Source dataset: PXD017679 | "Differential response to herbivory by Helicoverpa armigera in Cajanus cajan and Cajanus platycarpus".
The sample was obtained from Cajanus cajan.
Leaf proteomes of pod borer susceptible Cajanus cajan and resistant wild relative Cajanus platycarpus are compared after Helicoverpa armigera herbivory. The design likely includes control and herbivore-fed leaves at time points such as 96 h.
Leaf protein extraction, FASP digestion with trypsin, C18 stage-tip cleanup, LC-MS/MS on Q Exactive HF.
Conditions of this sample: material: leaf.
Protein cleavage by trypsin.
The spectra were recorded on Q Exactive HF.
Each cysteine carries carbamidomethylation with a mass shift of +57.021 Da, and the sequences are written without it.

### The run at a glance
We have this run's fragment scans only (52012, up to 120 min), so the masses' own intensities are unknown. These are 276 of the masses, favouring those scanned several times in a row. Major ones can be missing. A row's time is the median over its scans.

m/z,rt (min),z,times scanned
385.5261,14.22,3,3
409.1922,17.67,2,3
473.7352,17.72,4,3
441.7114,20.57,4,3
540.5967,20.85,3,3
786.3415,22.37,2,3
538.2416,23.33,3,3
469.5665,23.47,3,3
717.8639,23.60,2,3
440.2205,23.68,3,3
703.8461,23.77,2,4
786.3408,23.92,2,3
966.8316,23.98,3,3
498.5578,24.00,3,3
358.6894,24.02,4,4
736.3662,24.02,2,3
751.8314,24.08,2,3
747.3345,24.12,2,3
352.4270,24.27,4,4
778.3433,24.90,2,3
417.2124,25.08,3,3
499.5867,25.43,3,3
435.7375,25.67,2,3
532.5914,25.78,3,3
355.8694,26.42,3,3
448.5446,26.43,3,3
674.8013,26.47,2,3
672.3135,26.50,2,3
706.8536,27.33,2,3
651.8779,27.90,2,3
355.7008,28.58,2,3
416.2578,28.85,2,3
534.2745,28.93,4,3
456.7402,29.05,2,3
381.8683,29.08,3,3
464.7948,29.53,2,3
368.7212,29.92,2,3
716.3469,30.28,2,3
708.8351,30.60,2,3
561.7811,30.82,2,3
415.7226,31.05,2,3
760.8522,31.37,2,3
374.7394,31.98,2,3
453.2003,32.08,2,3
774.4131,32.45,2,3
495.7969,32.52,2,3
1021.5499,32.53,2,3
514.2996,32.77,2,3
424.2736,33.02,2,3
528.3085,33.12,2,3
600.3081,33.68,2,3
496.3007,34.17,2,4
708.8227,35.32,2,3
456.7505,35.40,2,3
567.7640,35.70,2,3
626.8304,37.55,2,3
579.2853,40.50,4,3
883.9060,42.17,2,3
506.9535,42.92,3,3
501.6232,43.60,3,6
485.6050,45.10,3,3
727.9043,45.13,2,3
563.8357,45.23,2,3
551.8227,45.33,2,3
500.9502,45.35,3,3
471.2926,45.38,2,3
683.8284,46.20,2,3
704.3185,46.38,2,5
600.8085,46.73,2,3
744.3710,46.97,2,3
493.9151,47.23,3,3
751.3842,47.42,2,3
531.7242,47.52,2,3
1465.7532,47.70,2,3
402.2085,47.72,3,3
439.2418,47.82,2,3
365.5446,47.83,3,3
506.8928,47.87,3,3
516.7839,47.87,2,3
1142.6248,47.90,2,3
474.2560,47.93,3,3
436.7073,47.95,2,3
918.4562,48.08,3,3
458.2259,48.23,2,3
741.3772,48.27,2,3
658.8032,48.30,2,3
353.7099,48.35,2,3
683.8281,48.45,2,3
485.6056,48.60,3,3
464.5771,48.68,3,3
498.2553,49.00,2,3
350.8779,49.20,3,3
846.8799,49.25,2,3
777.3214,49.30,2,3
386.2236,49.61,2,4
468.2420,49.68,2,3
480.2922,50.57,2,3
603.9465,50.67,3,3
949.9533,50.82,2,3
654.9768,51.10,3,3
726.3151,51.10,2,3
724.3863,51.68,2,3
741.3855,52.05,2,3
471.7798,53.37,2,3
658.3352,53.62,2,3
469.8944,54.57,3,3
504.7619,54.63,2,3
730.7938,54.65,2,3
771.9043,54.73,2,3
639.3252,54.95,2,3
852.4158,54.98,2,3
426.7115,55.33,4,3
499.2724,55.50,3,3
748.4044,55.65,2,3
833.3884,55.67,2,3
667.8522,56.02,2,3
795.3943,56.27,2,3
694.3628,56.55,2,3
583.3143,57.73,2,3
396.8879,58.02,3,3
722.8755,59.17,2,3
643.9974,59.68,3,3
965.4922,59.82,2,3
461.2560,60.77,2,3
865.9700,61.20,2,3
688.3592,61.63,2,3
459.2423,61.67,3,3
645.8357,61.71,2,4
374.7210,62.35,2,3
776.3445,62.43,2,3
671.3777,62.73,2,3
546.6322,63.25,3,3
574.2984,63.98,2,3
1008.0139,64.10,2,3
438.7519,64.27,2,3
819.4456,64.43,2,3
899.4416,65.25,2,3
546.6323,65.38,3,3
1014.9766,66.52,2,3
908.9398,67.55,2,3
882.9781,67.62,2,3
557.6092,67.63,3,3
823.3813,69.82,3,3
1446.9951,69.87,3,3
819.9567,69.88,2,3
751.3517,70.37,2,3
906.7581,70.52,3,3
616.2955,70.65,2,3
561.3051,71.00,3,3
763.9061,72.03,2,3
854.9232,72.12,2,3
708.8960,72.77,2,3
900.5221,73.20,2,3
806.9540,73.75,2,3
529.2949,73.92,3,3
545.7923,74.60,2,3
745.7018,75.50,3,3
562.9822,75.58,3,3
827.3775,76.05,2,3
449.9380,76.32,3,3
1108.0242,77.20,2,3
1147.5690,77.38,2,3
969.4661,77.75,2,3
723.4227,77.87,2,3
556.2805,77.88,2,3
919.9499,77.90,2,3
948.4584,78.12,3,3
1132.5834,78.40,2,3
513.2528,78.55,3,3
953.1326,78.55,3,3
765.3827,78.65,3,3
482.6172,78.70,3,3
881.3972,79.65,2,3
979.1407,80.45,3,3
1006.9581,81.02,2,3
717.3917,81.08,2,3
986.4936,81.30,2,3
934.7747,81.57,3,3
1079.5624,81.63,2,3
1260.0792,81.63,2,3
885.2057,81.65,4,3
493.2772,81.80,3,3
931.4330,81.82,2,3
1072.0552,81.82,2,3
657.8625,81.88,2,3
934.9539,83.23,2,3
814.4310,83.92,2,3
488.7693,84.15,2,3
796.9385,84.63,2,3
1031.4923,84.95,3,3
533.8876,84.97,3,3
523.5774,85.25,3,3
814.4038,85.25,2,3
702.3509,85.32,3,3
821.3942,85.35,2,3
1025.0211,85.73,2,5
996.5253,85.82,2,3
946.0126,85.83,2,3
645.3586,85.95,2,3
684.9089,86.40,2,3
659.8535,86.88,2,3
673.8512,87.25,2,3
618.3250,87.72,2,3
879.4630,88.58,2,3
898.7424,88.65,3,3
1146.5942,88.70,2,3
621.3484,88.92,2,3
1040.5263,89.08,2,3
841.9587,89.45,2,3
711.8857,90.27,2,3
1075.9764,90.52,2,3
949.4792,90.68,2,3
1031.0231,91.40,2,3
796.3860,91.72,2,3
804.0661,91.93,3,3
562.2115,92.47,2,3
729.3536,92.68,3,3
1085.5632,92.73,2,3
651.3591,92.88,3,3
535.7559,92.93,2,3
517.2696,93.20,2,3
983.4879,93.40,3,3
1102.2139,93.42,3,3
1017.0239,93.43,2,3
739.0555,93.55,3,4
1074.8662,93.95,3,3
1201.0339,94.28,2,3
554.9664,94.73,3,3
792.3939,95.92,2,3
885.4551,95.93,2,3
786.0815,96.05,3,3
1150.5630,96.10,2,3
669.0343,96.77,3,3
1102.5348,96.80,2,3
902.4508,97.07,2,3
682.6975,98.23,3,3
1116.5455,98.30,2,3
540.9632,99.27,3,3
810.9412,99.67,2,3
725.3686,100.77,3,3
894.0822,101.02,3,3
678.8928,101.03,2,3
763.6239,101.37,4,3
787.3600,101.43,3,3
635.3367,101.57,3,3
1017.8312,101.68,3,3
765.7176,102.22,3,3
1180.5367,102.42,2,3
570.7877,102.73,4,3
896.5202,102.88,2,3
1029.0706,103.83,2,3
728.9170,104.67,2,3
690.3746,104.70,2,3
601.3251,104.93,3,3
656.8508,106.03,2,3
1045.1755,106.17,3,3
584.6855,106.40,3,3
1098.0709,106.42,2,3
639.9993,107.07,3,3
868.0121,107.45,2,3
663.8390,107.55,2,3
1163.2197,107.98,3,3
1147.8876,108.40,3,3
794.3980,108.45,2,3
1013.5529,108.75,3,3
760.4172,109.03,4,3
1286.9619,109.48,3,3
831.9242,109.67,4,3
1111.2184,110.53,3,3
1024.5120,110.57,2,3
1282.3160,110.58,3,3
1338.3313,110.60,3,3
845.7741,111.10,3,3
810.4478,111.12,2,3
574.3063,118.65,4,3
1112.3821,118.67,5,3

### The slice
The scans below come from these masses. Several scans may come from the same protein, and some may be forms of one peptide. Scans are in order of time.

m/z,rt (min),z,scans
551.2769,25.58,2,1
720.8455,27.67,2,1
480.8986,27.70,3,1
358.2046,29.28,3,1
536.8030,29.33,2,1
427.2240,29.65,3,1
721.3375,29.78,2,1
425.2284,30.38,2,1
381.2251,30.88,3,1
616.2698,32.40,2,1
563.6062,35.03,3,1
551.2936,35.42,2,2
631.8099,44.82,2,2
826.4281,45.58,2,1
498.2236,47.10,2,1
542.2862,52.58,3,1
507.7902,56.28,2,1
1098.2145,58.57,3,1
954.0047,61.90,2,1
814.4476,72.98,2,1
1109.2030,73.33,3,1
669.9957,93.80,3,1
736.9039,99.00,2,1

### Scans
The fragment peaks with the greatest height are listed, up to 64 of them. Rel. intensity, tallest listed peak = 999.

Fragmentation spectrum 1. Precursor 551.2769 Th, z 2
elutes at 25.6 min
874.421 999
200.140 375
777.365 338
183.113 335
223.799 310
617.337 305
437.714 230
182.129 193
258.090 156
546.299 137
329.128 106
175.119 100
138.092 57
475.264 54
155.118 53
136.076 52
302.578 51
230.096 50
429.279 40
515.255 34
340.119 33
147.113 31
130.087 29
Ranked matches:
- QVPCAATAQR 0.99
Protein: Alanine--tRNA ligase (KK1_034049, A0A151RPK7)
Marked peaks:
175.119  y1
200.140  a2
230.096  int(PC-28)
258.090  int(PC)
329.128  int(PCA)
437.714  y8^2
475.264  y4
546.299  y5
617.337  y6
777.365  y7
874.421  y8

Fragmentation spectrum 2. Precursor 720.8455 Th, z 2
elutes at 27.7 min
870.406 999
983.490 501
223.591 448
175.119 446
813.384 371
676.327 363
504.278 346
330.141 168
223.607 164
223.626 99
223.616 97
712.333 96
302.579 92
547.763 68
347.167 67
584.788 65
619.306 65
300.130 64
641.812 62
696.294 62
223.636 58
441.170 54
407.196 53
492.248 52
Ranked matches:
- GTNGQLGHGDTIDR 0.99
Protein: E3 ubiquitin-protein ligase HERC4 (KK1_030914, A0A151RY49)
Marked peaks:
175.119  y1
300.130  int(NGQ)
330.141  b4
407.196  y7^2
441.170  b5-17
492.248  y9^2
504.278  y4
547.763  y10-17^2
584.788  y11^2
619.306  y5
641.812  y12^2
676.327  y6
712.333  parent-17^2
813.384  y7
870.406  y8
983.490  y9

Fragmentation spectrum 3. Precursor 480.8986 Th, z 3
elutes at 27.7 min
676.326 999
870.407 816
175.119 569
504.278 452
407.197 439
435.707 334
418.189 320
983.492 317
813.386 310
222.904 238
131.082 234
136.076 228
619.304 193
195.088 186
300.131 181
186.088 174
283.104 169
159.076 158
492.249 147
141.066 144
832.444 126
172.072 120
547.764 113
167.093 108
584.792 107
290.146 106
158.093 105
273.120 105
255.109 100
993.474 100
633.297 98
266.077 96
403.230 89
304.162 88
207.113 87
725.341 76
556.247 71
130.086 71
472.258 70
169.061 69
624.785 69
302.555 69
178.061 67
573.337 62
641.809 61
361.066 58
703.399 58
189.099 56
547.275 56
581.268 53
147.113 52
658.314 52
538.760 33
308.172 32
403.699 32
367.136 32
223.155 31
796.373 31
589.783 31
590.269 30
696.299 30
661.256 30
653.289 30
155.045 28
Same neutral mass as scan 2, in a different charge state and at about the same time. The peaks in common include scan 2's y6, y7, y7^2, y8, y9, y9^2, y11^2 and y12^2.
Ranked matches:
- GTNGQLGHGDTIDR 0.99
Protein: E3 ubiquitin-protein ligase HERC4 (KK1_030914, A0A151RY49)
Marked peaks:
131.082  a2
141.066  b2-18
158.093  y1-17
159.076  b2
167.093  int(GH-28)
172.072  int(NG)
175.119  y1
186.088  int(GQ)
195.088  int(GH)
255.109  b3-18
273.120  b3
290.146  y2
300.131  int(NGQ)
308.172  int(LGH)
367.136  int(GHGD)
403.230  y3
407.197  y7^2
435.707  y8^2
492.249  y9^2
504.278  y4
547.275  y10-18^2
547.764  y10-17^2
584.792  y11^2
619.304  y5
624.785  b13-18^2
633.297  y12-17^2
641.809  y12^2
658.314  y6-18
676.326  y6
813.386  y7
870.407  y8
983.492  y9

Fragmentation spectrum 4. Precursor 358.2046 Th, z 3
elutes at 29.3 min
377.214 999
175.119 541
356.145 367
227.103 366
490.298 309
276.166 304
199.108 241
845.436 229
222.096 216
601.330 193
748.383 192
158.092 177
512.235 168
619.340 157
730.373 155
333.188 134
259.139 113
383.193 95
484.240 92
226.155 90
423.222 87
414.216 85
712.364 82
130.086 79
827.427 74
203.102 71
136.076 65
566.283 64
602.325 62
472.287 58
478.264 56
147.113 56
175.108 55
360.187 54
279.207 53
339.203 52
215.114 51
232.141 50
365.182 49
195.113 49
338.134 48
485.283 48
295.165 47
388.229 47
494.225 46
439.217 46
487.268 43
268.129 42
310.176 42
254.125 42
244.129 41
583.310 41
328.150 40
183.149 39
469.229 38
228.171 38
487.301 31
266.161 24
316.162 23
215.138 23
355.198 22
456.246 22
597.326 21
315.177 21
Ranked matches:
- VKPEELTTR 0.99
Protein: Alanine--tRNA ligase (KK1_034049, A0A151RPK7)
Marked peaks:
158.092  y1-17
175.108  int(TT-28)
175.119  y1
199.108  int(PE-28)
203.102  int(TT)
215.138  int(LT)
226.155  int(KP)
227.103  int(PE)
228.171  b2
259.139  y2-17
276.166  y2
310.176  y5^2
338.134  int(PEE-18)
355.198  int(KPE)
356.145  int(PEE)
360.187  y3-17
377.214  y3
414.216  y7-18^2
423.222  y7^2
469.229  int(PEEL)
472.287  y4-18
478.264  y8-18^2
484.240  int(KPEE)
487.268  y8^2
490.298  y4
566.283  b5-17
583.310  b5
601.330  y5-18
619.340  y5
730.373  y6-18
748.383  y6
827.427  y7-18
845.436  y7

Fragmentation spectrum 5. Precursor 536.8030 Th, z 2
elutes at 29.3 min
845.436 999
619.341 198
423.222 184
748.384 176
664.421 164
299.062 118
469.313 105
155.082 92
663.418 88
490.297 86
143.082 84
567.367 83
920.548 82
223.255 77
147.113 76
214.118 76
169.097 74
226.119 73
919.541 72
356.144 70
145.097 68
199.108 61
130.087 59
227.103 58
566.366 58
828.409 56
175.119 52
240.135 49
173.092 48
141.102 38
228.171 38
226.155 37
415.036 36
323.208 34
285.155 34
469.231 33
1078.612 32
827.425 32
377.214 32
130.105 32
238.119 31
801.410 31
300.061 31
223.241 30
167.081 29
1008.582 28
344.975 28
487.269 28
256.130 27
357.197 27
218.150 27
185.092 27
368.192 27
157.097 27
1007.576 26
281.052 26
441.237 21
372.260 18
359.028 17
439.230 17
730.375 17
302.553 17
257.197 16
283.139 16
Same neutral mass as scan 4, in a different charge state and at about the same time. Shared peaks include that scan's y1, y3, y4, y5, y6, y7, y7^2 and y8^2.
Ranked matches:
- VKPEELTTR 0.99
Protein: Alanine--tRNA ligase (KK1_034049, A0A151RPK7)
Marked peaks:
175.119  y1
199.108  int(PE-28)
226.155  int(KP)
227.103  int(PE)
228.171  b2
356.144  int(PEE)
377.214  y3
423.222  y7^2
441.237  b8-17^2
469.231  int(PEEL)
487.269  y8^2
490.297  y4
619.341  y5
730.375  y6-18
748.384  y6
827.425  y7-18
828.409  y7-17
845.436  y7

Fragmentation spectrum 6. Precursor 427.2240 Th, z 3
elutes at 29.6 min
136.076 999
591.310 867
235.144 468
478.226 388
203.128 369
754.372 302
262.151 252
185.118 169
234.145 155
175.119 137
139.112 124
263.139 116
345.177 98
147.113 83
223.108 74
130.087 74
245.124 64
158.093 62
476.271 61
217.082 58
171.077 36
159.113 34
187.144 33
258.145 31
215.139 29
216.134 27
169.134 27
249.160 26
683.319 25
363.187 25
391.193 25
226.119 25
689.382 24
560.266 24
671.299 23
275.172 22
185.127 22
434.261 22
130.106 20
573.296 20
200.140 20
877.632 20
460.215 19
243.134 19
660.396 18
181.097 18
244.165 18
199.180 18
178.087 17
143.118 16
Ranked matches: unknown

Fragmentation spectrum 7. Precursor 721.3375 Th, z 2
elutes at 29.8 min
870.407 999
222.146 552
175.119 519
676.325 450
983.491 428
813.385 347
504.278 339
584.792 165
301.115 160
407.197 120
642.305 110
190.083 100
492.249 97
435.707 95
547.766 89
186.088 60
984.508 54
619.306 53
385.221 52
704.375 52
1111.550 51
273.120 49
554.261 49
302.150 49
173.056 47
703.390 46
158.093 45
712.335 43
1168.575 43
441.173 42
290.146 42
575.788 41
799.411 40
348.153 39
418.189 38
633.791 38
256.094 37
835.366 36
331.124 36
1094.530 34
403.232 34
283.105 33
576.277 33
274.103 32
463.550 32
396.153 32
Relative to scan 2, this peptide measures about 0.98 Da heavier. Recurring here: scan 2's y5, y6, y7, y7^2, y8, y9, y9^2 and y11^2. Moved by the same mass, divided by the ion's charge: that scan's b4 to 331.124, y12^2 to 642.305.
Ranked matches:
- GTN(deam)GQLGHGDTIDR 0.99
Protein: E3 ubiquitin-protein ligase HERC4 (KK1_030914, A0A151RY49)
Marked peaks:
158.093  y1-17
173.056  int(N(deam)G)
175.119  y1
186.088  int(GQ)
256.094  b3-18
273.120  y2-17
274.103  b3
290.146  y2
301.115  int(N(deam)GQ)
331.124  b4
385.221  y3-18
403.232  y3
407.197  y7^2
435.707  y8^2
441.173  b5-18
492.249  y9^2
504.278  y4
547.766  y10-17^2
554.261  b6-18
575.788  y11-18^2
576.277  y11-17^2
584.792  y11^2
619.306  y5
633.791  y12-17^2
642.305  y12^2
676.325  y6
712.335  parent-18^2
813.385  y7
870.407  y8
983.491  y9
1094.530  y10-17
1111.550  y10
1168.575  y11

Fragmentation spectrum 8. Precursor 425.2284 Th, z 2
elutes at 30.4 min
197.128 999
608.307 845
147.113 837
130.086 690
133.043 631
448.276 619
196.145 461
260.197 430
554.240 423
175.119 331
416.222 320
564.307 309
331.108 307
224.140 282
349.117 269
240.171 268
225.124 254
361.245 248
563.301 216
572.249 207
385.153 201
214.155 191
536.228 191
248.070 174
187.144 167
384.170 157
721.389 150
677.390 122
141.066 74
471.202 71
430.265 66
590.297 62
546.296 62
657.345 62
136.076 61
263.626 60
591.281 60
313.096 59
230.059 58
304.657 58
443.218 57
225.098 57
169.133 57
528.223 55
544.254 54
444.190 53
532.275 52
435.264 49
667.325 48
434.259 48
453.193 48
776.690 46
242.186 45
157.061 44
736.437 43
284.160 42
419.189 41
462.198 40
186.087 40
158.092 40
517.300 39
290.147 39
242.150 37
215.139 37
Ranked matches:
- QLCSTLK 0.99
Protein: Alanine--tRNA ligase (KK1_034049, A0A151RPK7)
Marked peaks:
130.086  y1-17
133.043  immonium C(cam)
147.113  y1
187.144  int(TL-28)
197.128  int(TL-18)
214.155  a2
215.139  int(TL)
224.140  b2-18
225.124  b2-17
230.059  int(CS-18)
242.150  b2
242.186  y2-18
248.070  int(CS)
260.197  y2
304.657  y5^2
331.108  int(CST-18)
349.117  int(CST)
361.245  y3
384.170  b3-18
385.153  b3-17
416.222  parent-18^2
430.265  y4-18
448.276  y4
462.198  int(LCST)
471.202  b4-18
572.249  b5-18
590.297  y5-18
591.281  y5-17
608.307  y5
721.389  y6

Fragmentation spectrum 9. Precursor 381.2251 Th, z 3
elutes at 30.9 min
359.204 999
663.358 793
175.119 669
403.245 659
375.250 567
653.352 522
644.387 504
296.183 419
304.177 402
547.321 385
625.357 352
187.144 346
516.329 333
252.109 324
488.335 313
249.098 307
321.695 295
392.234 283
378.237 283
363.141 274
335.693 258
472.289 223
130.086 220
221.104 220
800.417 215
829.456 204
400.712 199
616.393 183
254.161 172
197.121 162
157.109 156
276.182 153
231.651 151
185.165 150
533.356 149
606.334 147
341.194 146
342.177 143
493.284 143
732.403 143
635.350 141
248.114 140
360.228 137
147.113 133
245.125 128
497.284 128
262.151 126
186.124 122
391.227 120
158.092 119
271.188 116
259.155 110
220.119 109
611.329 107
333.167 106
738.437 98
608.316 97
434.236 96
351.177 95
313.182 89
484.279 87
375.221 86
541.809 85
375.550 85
Ranked matches: no peptide assigned

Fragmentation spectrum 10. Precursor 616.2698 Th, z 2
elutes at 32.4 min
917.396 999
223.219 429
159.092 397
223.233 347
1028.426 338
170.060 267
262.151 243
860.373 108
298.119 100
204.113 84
Ranked matches:
- WQGPEEQDSR 0.90
Protein: MACPF domain-containing protein (KK1_018408, A0A151T9U6)
Marked peaks:
159.092  immonium W
262.151  y2
298.119  b2-17
860.373  y7
917.396  y8
1028.426  y9-17

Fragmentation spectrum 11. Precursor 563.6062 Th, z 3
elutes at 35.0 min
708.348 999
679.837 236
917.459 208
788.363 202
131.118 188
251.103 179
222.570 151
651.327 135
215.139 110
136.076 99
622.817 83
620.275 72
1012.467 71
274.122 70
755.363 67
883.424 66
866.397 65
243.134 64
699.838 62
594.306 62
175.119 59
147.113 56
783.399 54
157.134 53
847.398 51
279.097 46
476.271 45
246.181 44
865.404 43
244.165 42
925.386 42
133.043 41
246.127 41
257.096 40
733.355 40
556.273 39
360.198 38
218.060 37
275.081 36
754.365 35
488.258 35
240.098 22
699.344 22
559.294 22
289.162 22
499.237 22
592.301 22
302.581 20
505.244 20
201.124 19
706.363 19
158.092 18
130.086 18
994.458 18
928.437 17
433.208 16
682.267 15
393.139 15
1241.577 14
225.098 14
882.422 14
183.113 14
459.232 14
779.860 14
Ranked matches:
- LCGGGGGGRPNFAQAGGR 0.99
Protein: Alanine--tRNA ligase (KK1_034049, A0A151RPK7)
Marked peaks:
133.043  immonium C(cam)
158.092  y1-17
175.119  y1
218.060  int(CG)
246.127  a2
274.122  b2
275.081  int(CGG)
289.162  y3
360.198  y4
459.232  y9^2
488.258  y5
559.294  y6
594.306  y12^2
622.817  y13^2
651.327  y14^2
679.837  y15^2
699.838  y16-17^2
706.363  y7
708.348  y16^2
788.363  y17^2
917.459  y9

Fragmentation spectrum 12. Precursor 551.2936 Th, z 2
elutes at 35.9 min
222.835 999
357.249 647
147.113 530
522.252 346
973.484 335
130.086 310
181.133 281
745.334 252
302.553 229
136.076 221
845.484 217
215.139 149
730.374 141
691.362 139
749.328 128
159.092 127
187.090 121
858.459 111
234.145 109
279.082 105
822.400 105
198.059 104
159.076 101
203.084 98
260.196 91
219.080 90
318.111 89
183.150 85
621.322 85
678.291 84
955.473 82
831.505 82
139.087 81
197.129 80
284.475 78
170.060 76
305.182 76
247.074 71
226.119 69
Ranked matches:
- KDDGSLEPLK 0.90
Protein: Alanine--tRNA ligase (KK1_034049, A0A151RPK7)
Marked peaks:
130.086  y1-17
147.113  y1
226.119  b2-18
260.196  y2
357.249  y3
745.334  b7
858.459  y8
955.473  b9
973.484  y9

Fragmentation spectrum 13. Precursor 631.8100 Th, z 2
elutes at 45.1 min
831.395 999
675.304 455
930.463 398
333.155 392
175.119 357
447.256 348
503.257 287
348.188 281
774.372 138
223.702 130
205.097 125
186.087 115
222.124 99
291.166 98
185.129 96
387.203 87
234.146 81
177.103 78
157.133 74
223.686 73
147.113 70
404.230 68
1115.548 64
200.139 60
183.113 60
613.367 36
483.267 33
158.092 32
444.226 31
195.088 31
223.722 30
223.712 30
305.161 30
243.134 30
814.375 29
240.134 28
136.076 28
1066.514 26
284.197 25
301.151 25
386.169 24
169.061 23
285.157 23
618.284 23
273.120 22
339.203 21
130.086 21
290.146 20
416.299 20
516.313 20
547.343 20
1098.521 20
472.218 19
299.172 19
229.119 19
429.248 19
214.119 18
Ranked matches:
- FGQVGVGDNVDR 0.99
Protein: E3 ubiquitin-protein ligase HERC4 (KK1_030914, A0A151RY49)
Marked peaks:
158.092  y1-17
175.119  y1
177.103  a2
186.087  int(GQ)
205.097  b2
214.119  int(NV)
273.120  y2-17
285.157  int(GQV)
290.146  y2
305.161  a3
333.155  b3
386.169  int(VGDN)
472.218  b5-17
503.257  y4
618.284  y5
675.304  y6
774.372  y7
814.375  y8-17
831.395  y8
930.463  y9
1098.521  y11-17
1115.548  y11

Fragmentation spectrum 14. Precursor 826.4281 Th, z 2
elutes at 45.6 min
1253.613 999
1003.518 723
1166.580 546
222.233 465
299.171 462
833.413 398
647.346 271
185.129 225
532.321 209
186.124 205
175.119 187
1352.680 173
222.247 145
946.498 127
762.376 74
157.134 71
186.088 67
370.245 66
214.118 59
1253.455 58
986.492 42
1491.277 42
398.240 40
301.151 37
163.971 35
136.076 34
Ranked matches:
- LANVSYGIADDQTKR selected as M+1 0.99
Protein: Alanine--tRNA ligase (KK1_034049, A0A151RPK7)
Marked peaks:
136.076  immonium Y
157.134  a2
175.119  y1
185.129  b2
186.088  int(AN)
186.124  int(NV-28)
214.118  int(NV)
299.171  b3
301.151  int(NVS)
370.245  a4
398.240  b4
532.321  y4
647.346  y5
762.376  y6
833.413  y7
946.498  y8
986.492  b10-18
1003.518  y9
1166.580  y10
1253.613  y11
1352.680  y12

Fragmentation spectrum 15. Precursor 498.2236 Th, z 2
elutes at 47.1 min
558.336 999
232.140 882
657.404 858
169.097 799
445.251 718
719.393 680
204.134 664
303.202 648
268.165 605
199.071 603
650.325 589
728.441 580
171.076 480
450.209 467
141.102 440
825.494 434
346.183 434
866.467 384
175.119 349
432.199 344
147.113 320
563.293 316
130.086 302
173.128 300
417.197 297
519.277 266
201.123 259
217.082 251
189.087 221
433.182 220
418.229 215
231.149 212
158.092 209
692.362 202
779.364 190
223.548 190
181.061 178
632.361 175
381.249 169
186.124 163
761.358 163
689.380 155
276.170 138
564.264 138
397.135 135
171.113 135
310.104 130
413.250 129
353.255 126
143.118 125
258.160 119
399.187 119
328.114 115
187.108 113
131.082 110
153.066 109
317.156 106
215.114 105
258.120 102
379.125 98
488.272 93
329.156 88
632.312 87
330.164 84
Ranked matches: no confident match
Several fragments fit a peptide of similar m/z: VAPAVIVGGGR (2+, m/z 498.30): b2 171.113, y1 175.119, y2 232.140, b3 268.165, y4 346.183, y5 445.251, y6 558.336, y7 657.404, y8 728.441, y9 825.494

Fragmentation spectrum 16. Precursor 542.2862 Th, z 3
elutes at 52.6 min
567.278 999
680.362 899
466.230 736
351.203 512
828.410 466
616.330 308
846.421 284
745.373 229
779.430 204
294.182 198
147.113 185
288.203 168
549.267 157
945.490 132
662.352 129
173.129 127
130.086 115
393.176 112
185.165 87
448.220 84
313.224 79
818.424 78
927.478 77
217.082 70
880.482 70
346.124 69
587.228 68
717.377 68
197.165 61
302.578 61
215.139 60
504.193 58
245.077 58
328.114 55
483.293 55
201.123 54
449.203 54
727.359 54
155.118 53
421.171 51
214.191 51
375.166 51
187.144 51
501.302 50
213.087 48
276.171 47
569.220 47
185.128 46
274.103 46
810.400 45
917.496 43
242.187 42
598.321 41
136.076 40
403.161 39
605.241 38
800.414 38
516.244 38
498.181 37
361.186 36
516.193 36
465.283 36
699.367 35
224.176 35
Ranked matches: unknown

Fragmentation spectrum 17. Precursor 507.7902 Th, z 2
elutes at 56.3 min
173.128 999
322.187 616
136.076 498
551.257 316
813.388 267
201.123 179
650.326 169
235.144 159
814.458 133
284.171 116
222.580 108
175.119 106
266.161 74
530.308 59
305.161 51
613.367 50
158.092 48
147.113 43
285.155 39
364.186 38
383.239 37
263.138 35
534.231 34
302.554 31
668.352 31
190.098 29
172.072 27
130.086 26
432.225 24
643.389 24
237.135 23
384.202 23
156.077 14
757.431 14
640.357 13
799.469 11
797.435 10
Ranked matches:
- SLGNIFVHK 0.99
Protein: Alanine--tRNA ligase (KK1_034049, A0A151RPK7)
Marked peaks:
130.086  y1-17
147.113  y1
173.128  a2
201.123  b2
266.161  y2-18
284.171  y2
285.155  int(LGN)
383.239  y3
384.202  int(FVH)
432.225  int(GNIF)
530.308  y4
643.389  y5
757.431  y6
797.435  y7-17
814.458  y7
Probable second peptide in the scan: SIYVGGDFR (2+, m/z 507.26): y1 175.119, y2 322.187, b3 364.186, y5 551.257, y6 650.326, y7 813.388

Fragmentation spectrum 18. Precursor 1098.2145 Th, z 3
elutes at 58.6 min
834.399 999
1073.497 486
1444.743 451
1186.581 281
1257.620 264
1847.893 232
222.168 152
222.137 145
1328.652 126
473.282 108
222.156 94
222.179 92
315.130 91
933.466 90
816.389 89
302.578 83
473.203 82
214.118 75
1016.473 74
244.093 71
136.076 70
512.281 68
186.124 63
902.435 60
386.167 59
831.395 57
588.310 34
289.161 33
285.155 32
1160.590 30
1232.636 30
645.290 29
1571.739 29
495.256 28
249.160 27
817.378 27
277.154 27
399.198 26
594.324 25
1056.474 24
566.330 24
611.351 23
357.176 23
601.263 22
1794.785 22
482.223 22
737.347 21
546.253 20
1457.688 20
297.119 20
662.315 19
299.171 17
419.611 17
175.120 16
Ranked matches: unknown

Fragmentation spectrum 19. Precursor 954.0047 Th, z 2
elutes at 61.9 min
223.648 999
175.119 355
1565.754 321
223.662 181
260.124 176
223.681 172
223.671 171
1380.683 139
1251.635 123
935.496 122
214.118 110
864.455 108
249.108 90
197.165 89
Ranked matches:
- KVIGQETSQAGSLVAFDR selected as M+1 0.90
Protein: Alanine--tRNA ligase (KK1_034049, A0A151RPK7)
Marked peaks:
175.119  y1
864.455  y8
935.496  y9
1251.635  y12
1380.683  y13
1565.754  y15

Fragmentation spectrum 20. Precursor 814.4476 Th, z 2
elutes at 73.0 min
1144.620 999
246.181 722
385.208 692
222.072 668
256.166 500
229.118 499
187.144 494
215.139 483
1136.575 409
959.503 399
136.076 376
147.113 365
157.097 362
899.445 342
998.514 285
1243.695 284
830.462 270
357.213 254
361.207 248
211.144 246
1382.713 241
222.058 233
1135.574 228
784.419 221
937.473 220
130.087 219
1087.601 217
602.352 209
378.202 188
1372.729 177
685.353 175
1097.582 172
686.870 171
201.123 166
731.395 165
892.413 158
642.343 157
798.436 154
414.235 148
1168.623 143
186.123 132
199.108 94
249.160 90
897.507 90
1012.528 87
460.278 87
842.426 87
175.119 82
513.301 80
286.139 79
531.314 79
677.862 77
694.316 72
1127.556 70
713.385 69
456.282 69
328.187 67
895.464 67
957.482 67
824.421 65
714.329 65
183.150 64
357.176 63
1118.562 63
Ranked matches:
- GVVEVGKEVEAAVDVK 0.99
Protein: Alanine--tRNA ligase (KK1_034049, A0A151RPK7)
Marked peaks:
130.087  y1-17
147.113  y1
157.097  b2
186.123  int(GK)
201.123  int(VE-28)
229.118  int(VE)
246.181  y2
256.166  b3
286.139  int(EVG)
328.187  int(VVE)
357.176  int(AAVD)
357.213  a4
361.207  y3
385.208  b4
414.235  int(EVGK)
460.278  y4
513.301  y5-18
531.314  y5
602.352  y6
677.862  y13-18^2
686.870  y13^2
713.385  y7-18
731.395  y7
798.436  b8
830.462  y8
897.507  b9
959.503  y9
1087.601  y10
1097.582  b11
1144.620  y11
1168.623  b12
1243.695  y12
1372.729  y13
1382.713  b14

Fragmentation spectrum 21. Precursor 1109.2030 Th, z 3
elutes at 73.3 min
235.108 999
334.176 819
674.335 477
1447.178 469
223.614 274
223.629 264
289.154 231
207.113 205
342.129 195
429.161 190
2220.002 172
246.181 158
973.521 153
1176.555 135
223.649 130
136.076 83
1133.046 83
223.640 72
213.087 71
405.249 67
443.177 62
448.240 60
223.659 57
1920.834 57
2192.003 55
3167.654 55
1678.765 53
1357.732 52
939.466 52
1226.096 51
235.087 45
Ranked matches:
- YAVVPDETVSGQTTSSSSGDRLDISVPESDVK 0.90
Protein: E3 ubiquitin-protein ligase HERC4 (KK1_030914, A0A151RY49)
Marked peaks:
136.076  immonium Y
207.113  a2
213.087  int(PD)
235.108  b2
246.181  y2
334.176  b3
342.129  int(PDE)
429.161  int(PESD)
443.177  int(PDET)
448.240  y4
674.335  y6
939.466  y18^2
973.521  y9
1133.046  y22^2
1176.555  y23^2
1226.096  y24^2
1357.732  y12
1447.178  y28^2

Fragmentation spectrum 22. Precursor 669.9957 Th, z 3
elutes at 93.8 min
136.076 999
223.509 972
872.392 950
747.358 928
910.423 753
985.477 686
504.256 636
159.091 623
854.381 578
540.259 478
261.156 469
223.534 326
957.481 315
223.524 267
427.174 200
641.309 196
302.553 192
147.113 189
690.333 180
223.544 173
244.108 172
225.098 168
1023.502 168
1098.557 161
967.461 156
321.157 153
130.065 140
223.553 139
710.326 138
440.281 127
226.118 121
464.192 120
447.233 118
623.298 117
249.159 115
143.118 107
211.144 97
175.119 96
Ranked matches:
- HSMALTSSGLLYGWGWNK 0.99
Protein: E3 ubiquitin-protein ligase HERC4 (KK1_030914, A0A151RY49)
Marked peaks:
136.076  immonium Y
147.113  y1
159.091  immonium W
225.098  b2
244.108  int(GW)
261.156  y2
321.157  b6^2
427.174  b4
447.233  y3
464.192  int(YGWG)
504.256  y4
540.259  b5
623.298  b6-18
641.309  b6
690.333  y5
710.326  b7-18
747.358  y6
854.381  b9-18
872.392  b9
910.423  y7
957.481  a10
967.461  b10-18
985.477  b10
1023.502  y8
1098.557  b11

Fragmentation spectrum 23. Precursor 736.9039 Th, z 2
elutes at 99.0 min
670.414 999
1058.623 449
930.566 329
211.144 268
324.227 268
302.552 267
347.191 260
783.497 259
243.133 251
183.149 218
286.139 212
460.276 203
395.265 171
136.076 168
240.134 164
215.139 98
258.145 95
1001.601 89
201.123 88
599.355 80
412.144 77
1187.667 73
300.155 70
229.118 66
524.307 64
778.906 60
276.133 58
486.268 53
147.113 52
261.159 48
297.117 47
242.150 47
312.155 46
Ranked matches:
- GDLEGAFLPIIAEK 0.99
Protein: Alanine--tRNA ligase (KK1_034049, A0A151RPK7)
Marked peaks:
147.113  y1
183.149  int(LP-28)
201.123  int(DL-28)
211.144  int(LP)
215.139  int(LE-28)
229.118  int(DL)
243.133  int(LE)
258.145  a3
261.159  int(FL)
276.133  int(GAF)
286.139  b3
300.155  int(LEG)
324.227  int(LPI)
347.191  y3
395.265  int(PIIA)
460.276  y4
524.307  int(PIIAE)
670.414  y6
783.497  y7
930.566  y8
1001.601  y9
1058.623  y10
1187.667  y11

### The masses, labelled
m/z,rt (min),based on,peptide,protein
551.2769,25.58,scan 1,QVPCAATAQR,Alanine--tRNA ligase (A0A151RPK7)
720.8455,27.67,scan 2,GTNGQLGHGDTIDR,E3 ubiquitin-protein ligase HERC4 (A0A151RY49)
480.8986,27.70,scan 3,GTNGQLGHGDTIDR,E3 ubiquitin-protein ligase HERC4 (A0A151RY49)
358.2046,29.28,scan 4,VKPEELTTR,Alanine--tRNA ligase (A0A151RPK7)
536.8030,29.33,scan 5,VKPEELTTR,Alanine--tRNA ligase (A0A151RPK7)
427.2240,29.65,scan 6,unassigned,-
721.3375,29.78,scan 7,GTN(deam)GQLGHGDTIDR,E3 ubiquitin-protein ligase HERC4 (A0A151RY49)
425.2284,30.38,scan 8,QLCSTLK,Alanine--tRNA ligase (A0A151RPK7)
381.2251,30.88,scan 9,unassigned,-
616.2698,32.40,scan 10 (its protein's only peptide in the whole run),WQGPEEQDSR,MACPF domain-containing protein (A0A151T9U6) (rests on one peptide)
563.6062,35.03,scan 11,LCGGGGGGRPNFAQAGGR,Alanine--tRNA ligase (A0A151RPK7)
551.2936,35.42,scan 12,KDDGSLEPLK,Alanine--tRNA ligase (A0A151RPK7)
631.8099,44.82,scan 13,FGQVGVGDNVDR,E3 ubiquitin-protein ligase HERC4 (A0A151RY49)
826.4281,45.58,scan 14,LANVSYGIADDQTKR selected as M+1,Alanine--tRNA ligase (A0A151RPK7)
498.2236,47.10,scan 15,unassigned,-
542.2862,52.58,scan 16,unassigned,-
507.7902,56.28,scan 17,SLGNIFVHK,Alanine--tRNA ligase (A0A151RPK7)
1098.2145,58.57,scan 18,unassigned,-
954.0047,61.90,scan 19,KVIGQETSQAGSLVAFDR selected as M+1,Alanine--tRNA ligase (A0A151RPK7)
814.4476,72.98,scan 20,GVVEVGKEVEAAVDVK,Alanine--tRNA ligase (A0A151RPK7)
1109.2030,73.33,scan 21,YAVVPDETVSGQTTSSSSGDRLDISVPESDVK,E3 ubiquitin-protein ligase HERC4 (A0A151RY49)
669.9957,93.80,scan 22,HSMALTSSGLLYGWGWNK,E3 ubiquitin-protein ligase HERC4 (A0A151RY49)
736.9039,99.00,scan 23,GDLEGAFLPIIAEK,Alanine--tRNA ligase (A0A151RPK7)

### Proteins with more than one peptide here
- Scans 1, 4, 5, 8, 11, 12, 14, 17, 19, 20 and 23: 10 peptides of Alanine--tRNA ligase (KK1_034049, A0A151RPK7). These scans cover residues 15-24, 164-173, 212-226, 279-292, 500-508, 514-529, 550-567, 690-705 and 818-835 of its 860 residues.
- Scans 2, 3, 7, 13, 21 and 22: 4 peptides of E3 ubiquitin-protein ligase HERC4 (KK1_030914, A0A151RY49). These scans cover residues 283-312, 351-364 and 403-434 of its 438 residues.